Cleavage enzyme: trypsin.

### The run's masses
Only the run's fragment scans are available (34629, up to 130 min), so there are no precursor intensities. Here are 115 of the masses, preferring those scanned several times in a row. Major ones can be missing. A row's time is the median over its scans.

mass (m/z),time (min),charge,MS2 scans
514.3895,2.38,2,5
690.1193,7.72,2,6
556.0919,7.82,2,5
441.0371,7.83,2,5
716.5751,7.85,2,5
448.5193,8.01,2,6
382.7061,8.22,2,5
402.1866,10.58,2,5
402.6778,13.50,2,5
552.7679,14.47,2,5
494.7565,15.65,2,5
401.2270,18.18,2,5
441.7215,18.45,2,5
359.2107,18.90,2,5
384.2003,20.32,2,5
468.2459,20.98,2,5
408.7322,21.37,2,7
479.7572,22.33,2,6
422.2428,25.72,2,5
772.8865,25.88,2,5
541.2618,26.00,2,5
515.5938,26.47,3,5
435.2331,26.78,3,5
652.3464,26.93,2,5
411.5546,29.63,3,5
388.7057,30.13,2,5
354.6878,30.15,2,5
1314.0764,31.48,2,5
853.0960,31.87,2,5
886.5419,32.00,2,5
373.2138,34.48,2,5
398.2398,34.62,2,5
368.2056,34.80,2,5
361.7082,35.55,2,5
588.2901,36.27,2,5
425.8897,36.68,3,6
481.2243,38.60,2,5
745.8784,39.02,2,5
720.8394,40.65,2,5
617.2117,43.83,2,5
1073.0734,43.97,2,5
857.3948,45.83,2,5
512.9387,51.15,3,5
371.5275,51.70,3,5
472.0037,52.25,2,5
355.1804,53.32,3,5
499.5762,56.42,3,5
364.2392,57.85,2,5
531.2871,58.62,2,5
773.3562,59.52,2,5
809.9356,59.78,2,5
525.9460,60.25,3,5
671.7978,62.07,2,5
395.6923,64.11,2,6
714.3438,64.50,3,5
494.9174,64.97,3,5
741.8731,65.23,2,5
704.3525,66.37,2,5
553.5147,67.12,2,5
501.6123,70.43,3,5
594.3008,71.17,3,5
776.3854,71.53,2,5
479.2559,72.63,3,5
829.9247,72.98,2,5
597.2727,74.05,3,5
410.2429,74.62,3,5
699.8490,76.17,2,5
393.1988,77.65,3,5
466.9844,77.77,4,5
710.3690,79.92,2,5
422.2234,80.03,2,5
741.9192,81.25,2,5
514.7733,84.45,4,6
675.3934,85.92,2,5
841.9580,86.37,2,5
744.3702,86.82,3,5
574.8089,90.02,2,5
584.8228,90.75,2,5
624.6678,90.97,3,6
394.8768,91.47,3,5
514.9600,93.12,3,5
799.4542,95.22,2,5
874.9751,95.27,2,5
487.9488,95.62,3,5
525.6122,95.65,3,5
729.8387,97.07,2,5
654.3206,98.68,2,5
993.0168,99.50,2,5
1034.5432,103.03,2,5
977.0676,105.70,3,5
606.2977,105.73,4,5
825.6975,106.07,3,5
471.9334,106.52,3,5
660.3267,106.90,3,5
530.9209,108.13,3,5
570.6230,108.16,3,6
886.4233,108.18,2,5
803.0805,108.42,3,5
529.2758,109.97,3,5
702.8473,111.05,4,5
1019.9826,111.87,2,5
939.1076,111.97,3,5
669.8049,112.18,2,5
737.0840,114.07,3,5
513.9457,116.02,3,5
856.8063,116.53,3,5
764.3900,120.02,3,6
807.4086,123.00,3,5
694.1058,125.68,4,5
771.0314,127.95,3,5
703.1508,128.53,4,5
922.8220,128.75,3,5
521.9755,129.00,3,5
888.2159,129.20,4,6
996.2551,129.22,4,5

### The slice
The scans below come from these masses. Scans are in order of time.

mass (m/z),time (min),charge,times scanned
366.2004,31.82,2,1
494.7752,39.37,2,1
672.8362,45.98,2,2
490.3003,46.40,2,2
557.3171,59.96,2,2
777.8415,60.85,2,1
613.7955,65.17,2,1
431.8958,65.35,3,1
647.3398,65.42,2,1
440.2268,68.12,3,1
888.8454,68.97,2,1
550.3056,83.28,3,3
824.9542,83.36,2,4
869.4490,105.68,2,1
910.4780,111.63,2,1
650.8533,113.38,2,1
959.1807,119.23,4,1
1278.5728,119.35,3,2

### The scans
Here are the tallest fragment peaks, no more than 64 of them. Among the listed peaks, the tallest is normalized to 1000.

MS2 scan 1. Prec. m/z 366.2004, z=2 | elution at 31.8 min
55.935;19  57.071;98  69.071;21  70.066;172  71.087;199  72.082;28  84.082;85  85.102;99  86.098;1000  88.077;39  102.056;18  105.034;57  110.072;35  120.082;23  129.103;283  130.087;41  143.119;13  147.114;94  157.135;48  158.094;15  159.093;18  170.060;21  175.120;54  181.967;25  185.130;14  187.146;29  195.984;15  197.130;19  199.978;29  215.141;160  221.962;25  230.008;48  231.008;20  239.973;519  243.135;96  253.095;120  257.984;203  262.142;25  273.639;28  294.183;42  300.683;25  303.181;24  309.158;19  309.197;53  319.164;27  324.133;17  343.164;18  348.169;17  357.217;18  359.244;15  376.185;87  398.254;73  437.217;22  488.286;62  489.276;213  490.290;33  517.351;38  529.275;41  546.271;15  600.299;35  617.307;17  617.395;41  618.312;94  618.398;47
Interpretation: IELGGDK
Match confidence: 95%
Fragment ions:
mz,ion
86.098,immonium L/I
129.103,y1-H2O
489.276,y5
215.141,a2
243.135,b2
147.114,y1
618.312,y6
376.185,y4
84.082,immonium K-NH3
130.087,y1-NH3
600.299,y6-H2O
319.164,y3
262.142,y2
102.056,immonium E
343.164,int. LGGD

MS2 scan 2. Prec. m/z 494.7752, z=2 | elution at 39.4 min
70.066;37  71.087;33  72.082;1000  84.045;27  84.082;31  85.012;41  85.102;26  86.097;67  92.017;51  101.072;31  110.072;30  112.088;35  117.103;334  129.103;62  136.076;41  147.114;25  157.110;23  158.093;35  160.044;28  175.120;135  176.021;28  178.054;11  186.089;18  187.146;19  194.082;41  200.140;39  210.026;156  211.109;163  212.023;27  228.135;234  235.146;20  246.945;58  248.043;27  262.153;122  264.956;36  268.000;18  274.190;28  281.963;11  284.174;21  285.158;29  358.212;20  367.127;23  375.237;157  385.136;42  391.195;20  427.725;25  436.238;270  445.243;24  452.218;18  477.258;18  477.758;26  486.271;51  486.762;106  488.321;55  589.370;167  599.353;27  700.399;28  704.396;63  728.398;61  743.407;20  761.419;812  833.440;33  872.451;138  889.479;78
Interpretation: VQGDTITVR
Match confidence: 99%
Fragment ions:
mz,ion
72.082,immonium V
761.419,y7
436.238,y8-H2O++
228.135,b2
589.370,y5
211.109,b2-NH3
375.237,y3
872.451,y8-NH3
175.120,y1
889.479,y8
86.097,immonium L/I
704.396,y6
488.321,y4
200.140,a2
158.093,y1-NH3
112.088,immonium R-NH3
101.072,immonium Q
285.158,b3
274.190,y2
84.045,immonium Q-NH3
445.243,y8++
157.110,y1-H2O
358.212,y3-NH3
743.407,y7-H2O
186.089,int. QG

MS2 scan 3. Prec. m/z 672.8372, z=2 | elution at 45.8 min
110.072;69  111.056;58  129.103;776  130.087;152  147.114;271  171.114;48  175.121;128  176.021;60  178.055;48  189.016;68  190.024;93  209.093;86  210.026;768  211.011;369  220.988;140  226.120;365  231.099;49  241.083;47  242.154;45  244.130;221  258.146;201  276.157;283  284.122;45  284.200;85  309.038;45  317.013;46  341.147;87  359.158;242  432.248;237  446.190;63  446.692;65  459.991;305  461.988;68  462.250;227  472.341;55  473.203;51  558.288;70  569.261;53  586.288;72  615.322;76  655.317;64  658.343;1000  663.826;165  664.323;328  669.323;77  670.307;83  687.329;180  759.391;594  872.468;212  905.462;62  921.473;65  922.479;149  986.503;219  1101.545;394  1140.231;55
Interpretation: DKDNLTPEGVEK
Match confidence: 99%
Fragment ions:
mz,ion
658.343,y6
129.103,y1-H2O
759.391,y7
1101.545,y10
226.120,b2-H2O
664.323,prec-NH3++
276.157,y2
147.114,y1
359.158,b3
432.248,y4
244.130,b2
872.468,y8
258.146,y2-H2O
687.329,b6
663.826,prec-H2O++
130.087,y1-NH3
341.147,b3-H2O
670.307,b6-NH3
669.323,b6-H2O
615.322,y11++
586.288,b5
558.288,a5
569.261,b5-NH3
473.203,b4

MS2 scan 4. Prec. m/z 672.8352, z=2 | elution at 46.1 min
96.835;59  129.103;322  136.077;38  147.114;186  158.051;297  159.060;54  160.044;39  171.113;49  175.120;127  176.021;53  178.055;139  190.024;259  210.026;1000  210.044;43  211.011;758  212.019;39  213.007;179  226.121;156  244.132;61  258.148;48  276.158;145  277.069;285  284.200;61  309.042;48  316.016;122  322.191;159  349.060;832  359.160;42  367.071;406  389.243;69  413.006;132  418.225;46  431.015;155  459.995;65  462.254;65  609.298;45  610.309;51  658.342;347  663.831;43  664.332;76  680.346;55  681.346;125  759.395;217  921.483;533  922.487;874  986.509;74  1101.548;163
The same precursor as scan 3 and at about the same time. Shared peaks include scan 3's b2, b3, y1, y2, y6, y7 and y10.
Interpretation: DKDNLTPEGVEK
Match confidence: 99%
Fragment ions:
mz,ion
658.342,y6
129.103,y1-H2O
759.395,y7
147.114,y1
1101.548,y10
226.121,b2-H2O
276.158,y2
664.332,prec-NH3++
244.132,b2
258.148,y2-H2O
663.831,prec-H2O++
359.160,b3

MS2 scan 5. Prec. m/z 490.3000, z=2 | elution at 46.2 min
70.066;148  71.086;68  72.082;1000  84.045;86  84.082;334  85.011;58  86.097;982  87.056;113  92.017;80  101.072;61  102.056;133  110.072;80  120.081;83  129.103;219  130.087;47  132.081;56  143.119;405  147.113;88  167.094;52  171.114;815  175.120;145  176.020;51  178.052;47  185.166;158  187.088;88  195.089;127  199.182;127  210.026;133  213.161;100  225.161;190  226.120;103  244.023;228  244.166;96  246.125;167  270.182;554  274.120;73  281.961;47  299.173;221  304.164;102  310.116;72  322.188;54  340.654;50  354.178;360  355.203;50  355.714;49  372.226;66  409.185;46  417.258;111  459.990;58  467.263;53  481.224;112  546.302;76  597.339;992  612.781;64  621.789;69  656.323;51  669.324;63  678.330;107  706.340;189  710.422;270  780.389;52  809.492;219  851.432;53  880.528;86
Interpretation: VAVLPQQPK
Match confidence: 99%
Fragment ions:
mz,ion
72.082,immonium V
597.339,y5
86.097,immonium L/I
171.114,b2
270.182,b3
143.119,a2
354.178,int. PQQ
84.082,immonium K-NH3
710.422,y6
299.173,y5++
129.103,y1-H2O
809.492,y7
185.166,int. VL-CO
70.066,immonium P
226.120,int. PQ
213.161,int. VL
244.166,y2
147.113,y1
880.528,y8
84.045,immonium Q-NH3
372.226,y3
101.072,immonium Q
467.263,int. LPQQ
355.203,y3-NH3
355.714,y6++
130.087,y1-NH3

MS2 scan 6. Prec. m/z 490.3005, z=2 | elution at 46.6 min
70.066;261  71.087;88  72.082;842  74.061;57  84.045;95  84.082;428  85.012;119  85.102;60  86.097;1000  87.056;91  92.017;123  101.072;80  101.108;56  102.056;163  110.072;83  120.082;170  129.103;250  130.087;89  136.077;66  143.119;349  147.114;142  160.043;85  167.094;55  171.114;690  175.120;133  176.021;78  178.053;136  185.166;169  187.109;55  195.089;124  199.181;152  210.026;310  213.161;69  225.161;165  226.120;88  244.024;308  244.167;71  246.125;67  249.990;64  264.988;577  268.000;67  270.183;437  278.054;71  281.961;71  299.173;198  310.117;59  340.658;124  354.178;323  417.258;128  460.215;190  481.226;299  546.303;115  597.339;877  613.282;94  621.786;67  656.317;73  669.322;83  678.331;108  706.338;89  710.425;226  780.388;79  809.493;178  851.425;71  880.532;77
Same precursor as scan 5 and at about the same time. The peaks in common include that scan's b3, y1, y2, y5, y5++, y6, y7 and y8.
Interpretation: VAVLPQQPK
Match confidence: 99%
Fragment ions:
mz,ion
86.097,immonium L/I
597.339,y5
72.082,immonium V
171.114,b2
270.183,b3
84.082,immonium K-NH3
143.119,a2
354.178,int. PQQ
70.066,immonium P
129.103,y1-H2O
710.425,y6
299.173,y5++
809.493,y7
185.166,int. VL-CO
147.114,y1
84.045,immonium Q-NH3
130.087,y1-NH3
226.120,int. PQ
101.072,immonium Q
880.532,y8
244.167,y2
213.161,int. VL
101.108,immonium K

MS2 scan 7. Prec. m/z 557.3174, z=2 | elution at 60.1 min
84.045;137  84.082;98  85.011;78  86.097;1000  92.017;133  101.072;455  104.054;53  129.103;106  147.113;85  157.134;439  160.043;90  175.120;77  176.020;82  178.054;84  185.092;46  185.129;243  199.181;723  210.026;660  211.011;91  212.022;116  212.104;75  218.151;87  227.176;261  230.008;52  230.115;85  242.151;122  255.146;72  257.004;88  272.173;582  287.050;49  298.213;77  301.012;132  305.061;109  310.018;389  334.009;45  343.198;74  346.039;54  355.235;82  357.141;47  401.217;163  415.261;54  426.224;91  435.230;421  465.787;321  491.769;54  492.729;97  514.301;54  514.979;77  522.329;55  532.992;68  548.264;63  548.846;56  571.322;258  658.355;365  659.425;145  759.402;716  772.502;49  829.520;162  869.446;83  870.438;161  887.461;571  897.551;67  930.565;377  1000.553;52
Interpretation: LLQTSGLEPR
Match confidence: 99%
Fragment ions:
mz,ion
86.097,immonium L/I
199.181,a2
759.402,y7
272.173,y2
887.461,y8
101.072,immonium Q
435.230,y8-H2O++
658.355,y6
227.176,b2
571.322,y5
401.217,y3
870.438,y8-NH3
84.045,immonium E-H2O
242.151,int. LQ
230.115,int. QT
869.446,y8-H2O
355.235,b3
175.120,y1
212.104,int. QT-H2O
343.198,int. LQT
255.146,y2-NH3
491.769,y9-H2O++
514.301,y4
1000.553,y9

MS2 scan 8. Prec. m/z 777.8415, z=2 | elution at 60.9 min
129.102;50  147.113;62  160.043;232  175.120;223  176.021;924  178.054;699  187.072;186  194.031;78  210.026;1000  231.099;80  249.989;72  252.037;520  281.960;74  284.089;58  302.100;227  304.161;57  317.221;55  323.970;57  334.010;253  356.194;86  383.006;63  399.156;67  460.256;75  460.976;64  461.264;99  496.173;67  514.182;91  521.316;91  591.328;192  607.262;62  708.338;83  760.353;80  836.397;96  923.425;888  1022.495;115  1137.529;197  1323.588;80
Interpretation: unassigned

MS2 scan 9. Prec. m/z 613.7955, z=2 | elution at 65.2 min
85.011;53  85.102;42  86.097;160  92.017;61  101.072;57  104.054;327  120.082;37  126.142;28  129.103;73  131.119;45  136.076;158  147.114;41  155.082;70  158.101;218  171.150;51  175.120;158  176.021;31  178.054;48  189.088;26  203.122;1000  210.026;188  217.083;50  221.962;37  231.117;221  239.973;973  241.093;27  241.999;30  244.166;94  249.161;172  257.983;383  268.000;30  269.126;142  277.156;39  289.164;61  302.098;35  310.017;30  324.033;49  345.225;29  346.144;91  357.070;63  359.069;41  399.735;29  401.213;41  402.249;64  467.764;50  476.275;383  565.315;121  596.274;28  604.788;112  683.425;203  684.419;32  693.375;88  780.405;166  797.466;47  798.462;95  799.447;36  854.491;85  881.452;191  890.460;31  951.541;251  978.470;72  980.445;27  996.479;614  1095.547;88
Interpretation: MVDTSQYINR
Match confidence: 99%
Fragment ions:
mz,ion
203.122,a2
996.479,y8
104.054,immonium M
231.117,b2
881.452,y7
249.161,int. YI-CO
780.405,y6
86.097,immonium L/I
175.120,y1
136.076,immonium Y
565.315,y4
604.788,prec-H2O++
346.144,b3
1095.547,y9
693.375,y5
978.470,y8-H2O
402.249,y3
289.164,y2
101.072,immonium Q
217.083,int. DT
277.156,int. YI
189.088,int. TS

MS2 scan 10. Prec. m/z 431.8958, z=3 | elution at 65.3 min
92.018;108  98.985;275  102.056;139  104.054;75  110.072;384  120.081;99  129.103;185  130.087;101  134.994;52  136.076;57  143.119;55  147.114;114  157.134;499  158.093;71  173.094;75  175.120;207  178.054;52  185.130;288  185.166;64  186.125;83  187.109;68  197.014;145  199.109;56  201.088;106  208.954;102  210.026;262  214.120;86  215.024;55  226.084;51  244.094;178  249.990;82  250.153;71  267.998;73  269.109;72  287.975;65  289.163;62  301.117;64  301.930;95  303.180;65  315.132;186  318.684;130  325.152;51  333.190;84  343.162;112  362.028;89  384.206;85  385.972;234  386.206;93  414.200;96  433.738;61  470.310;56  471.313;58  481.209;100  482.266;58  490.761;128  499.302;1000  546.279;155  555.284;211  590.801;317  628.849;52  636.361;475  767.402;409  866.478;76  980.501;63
Interpretation: LAENVMHPLNR
Match confidence: 99%
Fragment ions:
mz,ion
499.302,y4
157.134,a2
636.361,y5
767.402,y6
110.072,immonium H
590.801,y10++
185.130,b2
555.284,y9++
175.120,y1
315.132,int. AEN
244.094,int. EN
546.279,y9-H2O++
102.056,immonium E
318.684,y5++
490.761,y8++
343.162,int. ENV
201.088,int. AE
414.200,int. AENV
214.120,int. NV
384.206,y6++
186.125,int. NV-CO
866.478,y7
173.094,int. AE-CO
104.054,immonium M
269.109,int. MH
158.093,y1-NH3
250.153,y4++
289.163,y2
433.738,y7++
325.152,int. ENV-H2O
226.084,int. EN-H2O

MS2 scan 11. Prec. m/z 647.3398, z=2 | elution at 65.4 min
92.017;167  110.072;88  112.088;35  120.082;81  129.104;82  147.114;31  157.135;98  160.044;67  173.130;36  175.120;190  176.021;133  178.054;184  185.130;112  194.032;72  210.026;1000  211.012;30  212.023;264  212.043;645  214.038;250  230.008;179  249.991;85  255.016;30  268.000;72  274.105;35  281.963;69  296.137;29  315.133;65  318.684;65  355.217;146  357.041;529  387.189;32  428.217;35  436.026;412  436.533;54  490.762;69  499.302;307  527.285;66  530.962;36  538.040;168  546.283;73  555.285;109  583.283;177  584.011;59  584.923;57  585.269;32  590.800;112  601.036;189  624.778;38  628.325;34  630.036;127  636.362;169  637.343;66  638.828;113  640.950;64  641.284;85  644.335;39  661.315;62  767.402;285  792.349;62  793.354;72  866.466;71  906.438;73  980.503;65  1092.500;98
The same neutral mass as scan 10, at another charge and at about the same time. The peaks in common include scan 10's y4, y5, y5++, y6, y7, y8++, y9++ and y10++.
Interpretation: LAENVMHPLNR
Match confidence: 99%
Fragment ions:
mz,ion
499.302,y4
767.402,y6
175.120,y1
636.362,y5
638.828,prec-NH3++
185.130,b2
590.800,y10++
555.285,y9++
157.135,a2
110.072,immonium H
546.283,y9-H2O++
866.466,y7
490.762,y8++
527.285,b5
318.684,y5++
315.133,int. AEN
428.217,b4
112.088,immonium R-NH3

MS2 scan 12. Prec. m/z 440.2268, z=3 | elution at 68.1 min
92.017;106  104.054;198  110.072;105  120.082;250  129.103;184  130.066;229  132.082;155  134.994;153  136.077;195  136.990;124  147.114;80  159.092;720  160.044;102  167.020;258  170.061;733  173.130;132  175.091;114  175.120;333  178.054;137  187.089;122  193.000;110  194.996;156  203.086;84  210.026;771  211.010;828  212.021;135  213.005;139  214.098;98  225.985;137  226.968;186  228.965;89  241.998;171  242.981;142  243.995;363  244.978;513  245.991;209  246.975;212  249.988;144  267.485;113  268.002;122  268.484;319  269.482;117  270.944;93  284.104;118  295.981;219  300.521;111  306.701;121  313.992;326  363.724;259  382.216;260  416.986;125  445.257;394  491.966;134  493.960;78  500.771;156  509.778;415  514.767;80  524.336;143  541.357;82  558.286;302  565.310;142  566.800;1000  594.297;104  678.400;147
Interpretation: WNEYNAPLRR
Match confidence: 99%
Fragment ions:
mz,ion
566.800,y9++
159.092,immonium W
509.778,y8++
445.257,y7++
175.120,y1
558.286,y9-NH3++
363.724,y6++
136.077,immonium Y
500.771,y8-H2O++
524.336,y4-NH3
306.701,y5++
284.104,b2-NH3
541.357,y4

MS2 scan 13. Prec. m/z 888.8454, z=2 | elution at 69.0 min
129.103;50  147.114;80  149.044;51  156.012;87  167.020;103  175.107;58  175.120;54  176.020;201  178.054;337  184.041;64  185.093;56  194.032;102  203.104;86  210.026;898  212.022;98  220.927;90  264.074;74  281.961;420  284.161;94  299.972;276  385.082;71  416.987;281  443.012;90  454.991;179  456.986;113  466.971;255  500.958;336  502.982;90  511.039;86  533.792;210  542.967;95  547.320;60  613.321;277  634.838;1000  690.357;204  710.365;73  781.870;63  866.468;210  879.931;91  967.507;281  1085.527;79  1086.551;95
Interpretation: unknown

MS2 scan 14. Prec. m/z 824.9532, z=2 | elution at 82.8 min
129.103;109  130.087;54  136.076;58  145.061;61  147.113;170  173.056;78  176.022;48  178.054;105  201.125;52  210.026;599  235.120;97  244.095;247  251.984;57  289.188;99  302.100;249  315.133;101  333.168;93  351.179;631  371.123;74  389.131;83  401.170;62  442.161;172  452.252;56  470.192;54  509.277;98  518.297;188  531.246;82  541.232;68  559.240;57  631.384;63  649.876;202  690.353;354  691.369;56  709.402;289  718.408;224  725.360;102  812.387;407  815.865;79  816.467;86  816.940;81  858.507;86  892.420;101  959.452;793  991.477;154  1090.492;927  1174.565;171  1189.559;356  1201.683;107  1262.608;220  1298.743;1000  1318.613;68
Interpretation: VNHPTEILNIGQSVK
Match confidence: 99%
Fragment ions:
mz,ion
1298.743,y12
351.179,b3
709.402,y13-H2O++
718.408,y13++
649.876,y12++
518.297,y5
147.113,y1
129.103,y1-H2O
1201.683,y11
333.168,b3-H2O
858.507,y8
631.384,y6
130.087,y1-NH3

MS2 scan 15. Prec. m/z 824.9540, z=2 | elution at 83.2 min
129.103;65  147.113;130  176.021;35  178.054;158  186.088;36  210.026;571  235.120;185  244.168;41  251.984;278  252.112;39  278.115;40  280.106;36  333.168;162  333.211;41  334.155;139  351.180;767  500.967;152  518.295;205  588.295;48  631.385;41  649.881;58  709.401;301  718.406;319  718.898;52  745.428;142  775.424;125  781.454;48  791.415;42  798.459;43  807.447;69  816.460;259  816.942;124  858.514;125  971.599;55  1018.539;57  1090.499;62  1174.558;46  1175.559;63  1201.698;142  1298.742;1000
The same precursor as scan 14 and at about the same time. The peaks in common include that scan's y1, y5, y6, y8, y11, y12, y12++ and y13++.
Interpretation: VNHPTEILNIGQSVK
Match confidence: 99%
Fragment ions:
mz,ion
1298.742,y12
351.180,b3
718.406,y13++
709.401,y13-H2O++
816.460,prec-NH3++
518.295,y5
235.120,int. HP
333.168,b3-H2O
745.428,y7
1201.698,y11
334.155,b3-NH3
147.113,y1
858.514,y8
775.424,y14++
129.103,y1-H2O
649.881,y12++
1018.539,b9
971.599,y9
791.415,b7
631.385,y6
333.211,y3
252.112,int. NH
186.088,int. GQ

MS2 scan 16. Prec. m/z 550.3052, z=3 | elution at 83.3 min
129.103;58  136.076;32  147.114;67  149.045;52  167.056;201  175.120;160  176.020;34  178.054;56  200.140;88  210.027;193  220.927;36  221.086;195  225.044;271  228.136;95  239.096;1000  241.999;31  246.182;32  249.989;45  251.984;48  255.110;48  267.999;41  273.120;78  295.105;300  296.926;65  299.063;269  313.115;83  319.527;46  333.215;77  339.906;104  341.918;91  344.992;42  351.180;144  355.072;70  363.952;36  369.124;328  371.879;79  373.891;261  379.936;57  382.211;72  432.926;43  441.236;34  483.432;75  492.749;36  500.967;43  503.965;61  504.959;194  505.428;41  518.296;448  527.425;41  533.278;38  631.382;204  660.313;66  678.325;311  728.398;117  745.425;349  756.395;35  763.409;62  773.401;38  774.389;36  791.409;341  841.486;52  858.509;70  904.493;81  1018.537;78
The same neutral mass as scan 15, in a different charge state and at about the same time. The peaks in common include that scan's b7, b9, y1, y3, y5, y6, y7 and y8.
Interpretation: VNHPTEILNIGQSVK
Match confidence: 99%
Fragment ions:
mz,ion
518.296,y5
745.425,y7
791.409,b7
678.325,b6
631.382,y6
351.180,b3
728.398,y7-NH3
904.493,b8
1018.537,b9
273.120,int. GQS
333.215,y3
858.509,y8
147.114,y1
660.313,b6-H2O
763.409,a7
129.103,y1-H2O
841.486,y8-NH3
255.110,int. GQS-H2O
773.401,b7-H2O
774.389,b7-NH3
441.236,int. PTEI
246.182,y2

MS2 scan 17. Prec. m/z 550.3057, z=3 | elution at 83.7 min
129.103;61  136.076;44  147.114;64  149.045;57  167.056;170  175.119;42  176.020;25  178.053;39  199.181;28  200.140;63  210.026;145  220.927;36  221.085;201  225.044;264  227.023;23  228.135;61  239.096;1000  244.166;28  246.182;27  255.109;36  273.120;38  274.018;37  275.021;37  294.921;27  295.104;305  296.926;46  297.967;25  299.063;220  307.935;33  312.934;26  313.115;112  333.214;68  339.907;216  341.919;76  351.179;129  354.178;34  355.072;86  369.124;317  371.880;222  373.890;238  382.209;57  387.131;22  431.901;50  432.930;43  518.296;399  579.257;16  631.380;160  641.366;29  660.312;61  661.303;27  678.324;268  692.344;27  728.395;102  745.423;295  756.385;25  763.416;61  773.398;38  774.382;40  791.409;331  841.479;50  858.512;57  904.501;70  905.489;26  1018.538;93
The same precursor as scan 16 and at about the same time. Shared peaks include scan 16's b9, y1, y2, y3, y5, y6, y7 and y8.
Interpretation: VNHPTEILNIGQSVK
Match confidence: 99%
Fragment ions:
mz,ion
518.296,y5
791.409,b7
745.423,y7
678.324,b6
631.380,y6
351.179,b3
728.395,y7-NH3
1018.538,b9
904.501,b8
333.214,y3
147.114,y1
129.103,y1-H2O
763.416,a7
660.312,b6-H2O
858.512,y8
841.479,y8-NH3
774.382,b7-NH3
773.398,b7-H2O
273.120,int. GQS
255.109,int. GQS-H2O
641.366,y12-NH3++
246.182,y2
661.303,b6-NH3

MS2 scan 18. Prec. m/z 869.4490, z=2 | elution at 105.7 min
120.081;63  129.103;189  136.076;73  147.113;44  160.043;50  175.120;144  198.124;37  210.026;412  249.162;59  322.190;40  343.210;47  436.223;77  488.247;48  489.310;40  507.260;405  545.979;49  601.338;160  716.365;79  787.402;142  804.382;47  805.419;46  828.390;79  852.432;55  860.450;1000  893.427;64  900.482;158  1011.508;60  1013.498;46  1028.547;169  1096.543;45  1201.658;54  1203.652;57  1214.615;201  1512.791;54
Interpretation: QPLNAWQLADISPER
Match confidence: 99%
Fragment ions:
mz,ion
860.450,prec-H2O++
507.260,b5-NH3
1214.615,y10
1028.547,y9
601.338,y5
900.482,y8
175.120,y1
787.402,y7
716.365,y6
436.223,b4-NH3
1011.508,y9-NH3
1512.791,y13
488.247,y4
805.419,y14++
198.124,a2

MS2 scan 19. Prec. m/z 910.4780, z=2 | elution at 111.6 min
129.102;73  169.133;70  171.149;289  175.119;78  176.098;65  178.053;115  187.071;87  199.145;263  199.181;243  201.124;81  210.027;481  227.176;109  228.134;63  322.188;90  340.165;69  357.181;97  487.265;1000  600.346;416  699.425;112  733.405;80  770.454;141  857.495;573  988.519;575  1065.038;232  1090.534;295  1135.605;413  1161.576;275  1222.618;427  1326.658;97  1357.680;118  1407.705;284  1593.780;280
Interpretation: LIGEGQSFMSAVLPAGSR
Match confidence: 90%
Fragment ions:
mz,ion
487.265,y5
988.519,y10
857.495,y9
1222.618,y12
600.346,y6
1135.605,y11
1407.705,y14
1593.780,y16
199.181,a2
770.454,y8
699.425,y7
227.176,b2
187.071,int. GE
175.119,y1
Looks chimeric with: NLEAQGVTWKDMPVAGGGGEAAMTALR, 3+, precursor 910.78. Ions: b2 228.134, b3 357.181, y7 733.405, y12 1090.534, y13 1161.576

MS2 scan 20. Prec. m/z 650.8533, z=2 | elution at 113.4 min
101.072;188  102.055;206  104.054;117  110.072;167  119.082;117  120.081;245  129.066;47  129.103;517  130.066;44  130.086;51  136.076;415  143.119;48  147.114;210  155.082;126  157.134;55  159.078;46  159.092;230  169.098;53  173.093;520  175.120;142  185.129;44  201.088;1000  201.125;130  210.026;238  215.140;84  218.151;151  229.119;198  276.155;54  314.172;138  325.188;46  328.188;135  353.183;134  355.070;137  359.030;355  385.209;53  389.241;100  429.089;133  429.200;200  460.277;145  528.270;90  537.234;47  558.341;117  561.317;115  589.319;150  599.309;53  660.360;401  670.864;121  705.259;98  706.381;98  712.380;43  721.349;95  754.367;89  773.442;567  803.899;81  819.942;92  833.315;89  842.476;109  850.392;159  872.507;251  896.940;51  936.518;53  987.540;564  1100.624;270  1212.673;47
Interpretation: AEIDVLAEALEK
Match confidence: 99%
Fragment ions:
mz,ion
201.088,b2
773.442,y7
987.540,y9
173.093,a2
129.103,y1-H2O
660.360,y6
1100.624,y10
872.507,y8
147.114,y1
102.055,immonium E
429.200,b4
229.119,int. ID
589.319,y5
460.277,y4
314.172,b3
328.188,int. IDV
201.125,int. ID-CO
389.241,y3
528.270,b5
157.134,int. LA-CO
276.155,y2
385.209,int. LAEA
130.086,y1-NH3
185.129,int. LA

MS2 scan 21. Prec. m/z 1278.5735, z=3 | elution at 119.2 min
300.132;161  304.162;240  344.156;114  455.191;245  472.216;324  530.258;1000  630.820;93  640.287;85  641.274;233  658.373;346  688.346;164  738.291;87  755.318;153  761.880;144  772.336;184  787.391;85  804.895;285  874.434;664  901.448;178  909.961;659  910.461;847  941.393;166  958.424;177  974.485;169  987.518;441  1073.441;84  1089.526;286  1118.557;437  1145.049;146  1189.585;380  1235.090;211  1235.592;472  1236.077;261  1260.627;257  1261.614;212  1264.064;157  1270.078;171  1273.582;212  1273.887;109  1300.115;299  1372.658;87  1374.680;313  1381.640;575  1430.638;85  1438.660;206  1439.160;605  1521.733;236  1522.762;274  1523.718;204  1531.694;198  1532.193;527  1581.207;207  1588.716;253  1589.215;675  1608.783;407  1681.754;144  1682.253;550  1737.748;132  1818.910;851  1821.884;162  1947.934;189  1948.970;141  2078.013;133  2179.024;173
Interpretation: ATGNQWNWDYEYQTEEPLSFNAAMLSEKPEER
Match confidence: 99%
Fragment ions:
mz,ion
530.258,y4
1818.910,y16
910.461,y16++ 13C
1589.215,y26++ 13C
874.434,y7
909.961,y16++
1439.160,y24++ 13C
1682.253,y27++ 13C
1532.193,y25++ 13C
1235.592,y21++ 13C
987.518,y8
1118.557,y9
1608.783,y14
1189.585,y10
472.216,b5
1374.680,y12
1089.526,y19++
804.895,y14++
1260.627,y11
1588.716,y26++
455.191,b5-NH3
304.162,y2
1521.733,y13
641.274,b6-NH3
1235.090,y21++
1438.660,y24++
1531.694,y25++
1947.934,y17
772.336,b7
901.448,y16-NH3++
958.424,b8
974.485,y17++
941.393,b8-NH3
300.132,int. GNQ
755.318,b7-NH3
1145.049,y20-NH3++
1681.754,y27++
344.156,b4
630.820,y11++
640.287,b6-H2O
787.391,y6
1073.441,b9

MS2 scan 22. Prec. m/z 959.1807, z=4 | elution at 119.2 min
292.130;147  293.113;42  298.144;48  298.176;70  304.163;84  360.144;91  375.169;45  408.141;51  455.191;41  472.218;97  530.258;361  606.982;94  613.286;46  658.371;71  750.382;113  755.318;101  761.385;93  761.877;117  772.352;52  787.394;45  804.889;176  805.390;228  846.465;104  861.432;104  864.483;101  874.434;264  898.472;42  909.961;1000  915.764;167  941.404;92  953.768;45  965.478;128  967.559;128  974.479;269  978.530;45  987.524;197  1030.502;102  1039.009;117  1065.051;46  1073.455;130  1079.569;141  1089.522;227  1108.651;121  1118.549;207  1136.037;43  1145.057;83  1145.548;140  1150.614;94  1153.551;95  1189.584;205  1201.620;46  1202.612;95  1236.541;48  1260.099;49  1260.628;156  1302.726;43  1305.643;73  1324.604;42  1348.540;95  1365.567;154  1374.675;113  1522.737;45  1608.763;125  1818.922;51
The same neutral mass as scan 21, at another charge and at about the same time. The peaks in common include that scan's y11, y12, y14, y14++, y16, y16++, y17++ and y19++.
Interpretation: ATGNQWNWDYEYQTEEPLSFNAAMLSEKPEER
Match confidence: 99%
Fragment ions:
mz,ion
909.961,y16++
530.258,y4
974.479,y17++
874.434,y7
805.390,y14++ 13C
1089.522,y19++
1118.549,y9
1189.584,y10
987.524,y8
804.889,y14++
1260.628,y11
1365.567,b11
292.130,int. YQ
1073.455,b9
965.478,y17-H2O++
1608.763,y14
1039.009,y18++
1374.675,y12
861.432,y15++
1030.502,y18-NH3++
755.318,b7-NH3
472.218,b5
1348.540,b11-NH3
1153.551,y20++
606.982,y16+++
761.385,y13++
941.404,b8-NH3
360.144,int. TEE
304.163,y2
1145.057,y20-NH3++
298.176,int. PLS
772.352,b7
408.141,int. DYE
1818.922,y16
787.394,y6
293.113,int. YE
455.191,b5-NH3

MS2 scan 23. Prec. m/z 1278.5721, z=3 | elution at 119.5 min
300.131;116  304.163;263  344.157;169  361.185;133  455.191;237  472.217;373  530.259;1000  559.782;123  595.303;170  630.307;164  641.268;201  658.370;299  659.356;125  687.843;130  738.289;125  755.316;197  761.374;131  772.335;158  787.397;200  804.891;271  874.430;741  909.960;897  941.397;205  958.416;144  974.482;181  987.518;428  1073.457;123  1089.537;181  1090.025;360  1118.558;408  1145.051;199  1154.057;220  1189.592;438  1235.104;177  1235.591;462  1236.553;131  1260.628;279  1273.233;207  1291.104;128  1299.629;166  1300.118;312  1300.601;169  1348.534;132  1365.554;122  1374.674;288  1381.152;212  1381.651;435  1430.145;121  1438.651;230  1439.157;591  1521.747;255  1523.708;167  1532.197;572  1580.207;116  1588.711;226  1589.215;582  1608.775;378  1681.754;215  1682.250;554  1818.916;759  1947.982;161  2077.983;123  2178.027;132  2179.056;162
The same neutral mass as scan 22, at another charge and at about the same time. The peaks in common include that scan's y12, y13++, y14, y14++, y16, y16++, y17++ and y19++.
Interpretation: ATGNQWNWDYEYQTEEPLSFNAAMLSEKPEER
Match confidence: 99%
Fragment ions:
mz,ion
530.259,y4
909.960,y16++
1818.916,y16
874.430,y7
1439.157,y24++ 13C
1589.215,y26++ 13C
1682.250,y27++ 13C
1189.592,y10
1381.651,y23++ 13C
987.518,y8
1118.558,y9
1608.775,y14
472.217,b5
1374.674,y12
1260.628,y11
804.891,y14++
304.163,y2
1521.747,y13
455.191,b5-NH3
1438.651,y24++
1588.711,y26++
1681.754,y27++
1381.152,y23++
941.397,b8-NH3
641.268,b6-NH3
787.397,y6
1145.051,y20-NH3++
755.316,b7-NH3
974.482,y17++
1089.537,y19++
1235.104,y21++
595.303,y10++
344.157,b4
1299.629,y22++
1947.982,y17
772.335,b7
958.416,b8
1348.534,b11-NH3
2178.027,y19
761.374,y13++
687.843,y12++
1291.104,y22-NH3++
559.782,y9++
1073.457,b9
1365.554,b11
1430.145,y24-NH3++
300.131,int. GNQ
1580.207,y26-NH3++

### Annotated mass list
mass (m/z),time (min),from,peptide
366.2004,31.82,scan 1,IELGGDK
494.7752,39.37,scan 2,VQGDTITVR
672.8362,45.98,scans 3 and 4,DKDNLTPEGVEK
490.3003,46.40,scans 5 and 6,VAVLPQQPK
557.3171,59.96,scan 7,LLQTSGLEPR
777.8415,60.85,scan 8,unknown
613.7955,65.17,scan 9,MVDTSQYINR
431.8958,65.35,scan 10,LAENVMHPLNR
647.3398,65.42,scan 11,LAENVMHPLNR
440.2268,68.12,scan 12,WNEYNAPLRR
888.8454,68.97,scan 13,unknown
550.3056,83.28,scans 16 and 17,VNHPTEILNIGQSVK
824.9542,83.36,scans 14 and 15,VNHPTEILNIGQSVK
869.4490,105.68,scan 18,QPLNAWQLADISPER
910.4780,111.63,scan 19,LIGEGQSFMSAVLPAGSR
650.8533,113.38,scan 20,AEIDVLAEALEK
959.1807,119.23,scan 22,ATGNQWNWDYEYQTEEPLSFNAAMLSEKPEER
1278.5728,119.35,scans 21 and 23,ATGNQWNWDYEYQTEEPLSFNAAMLSEKPEER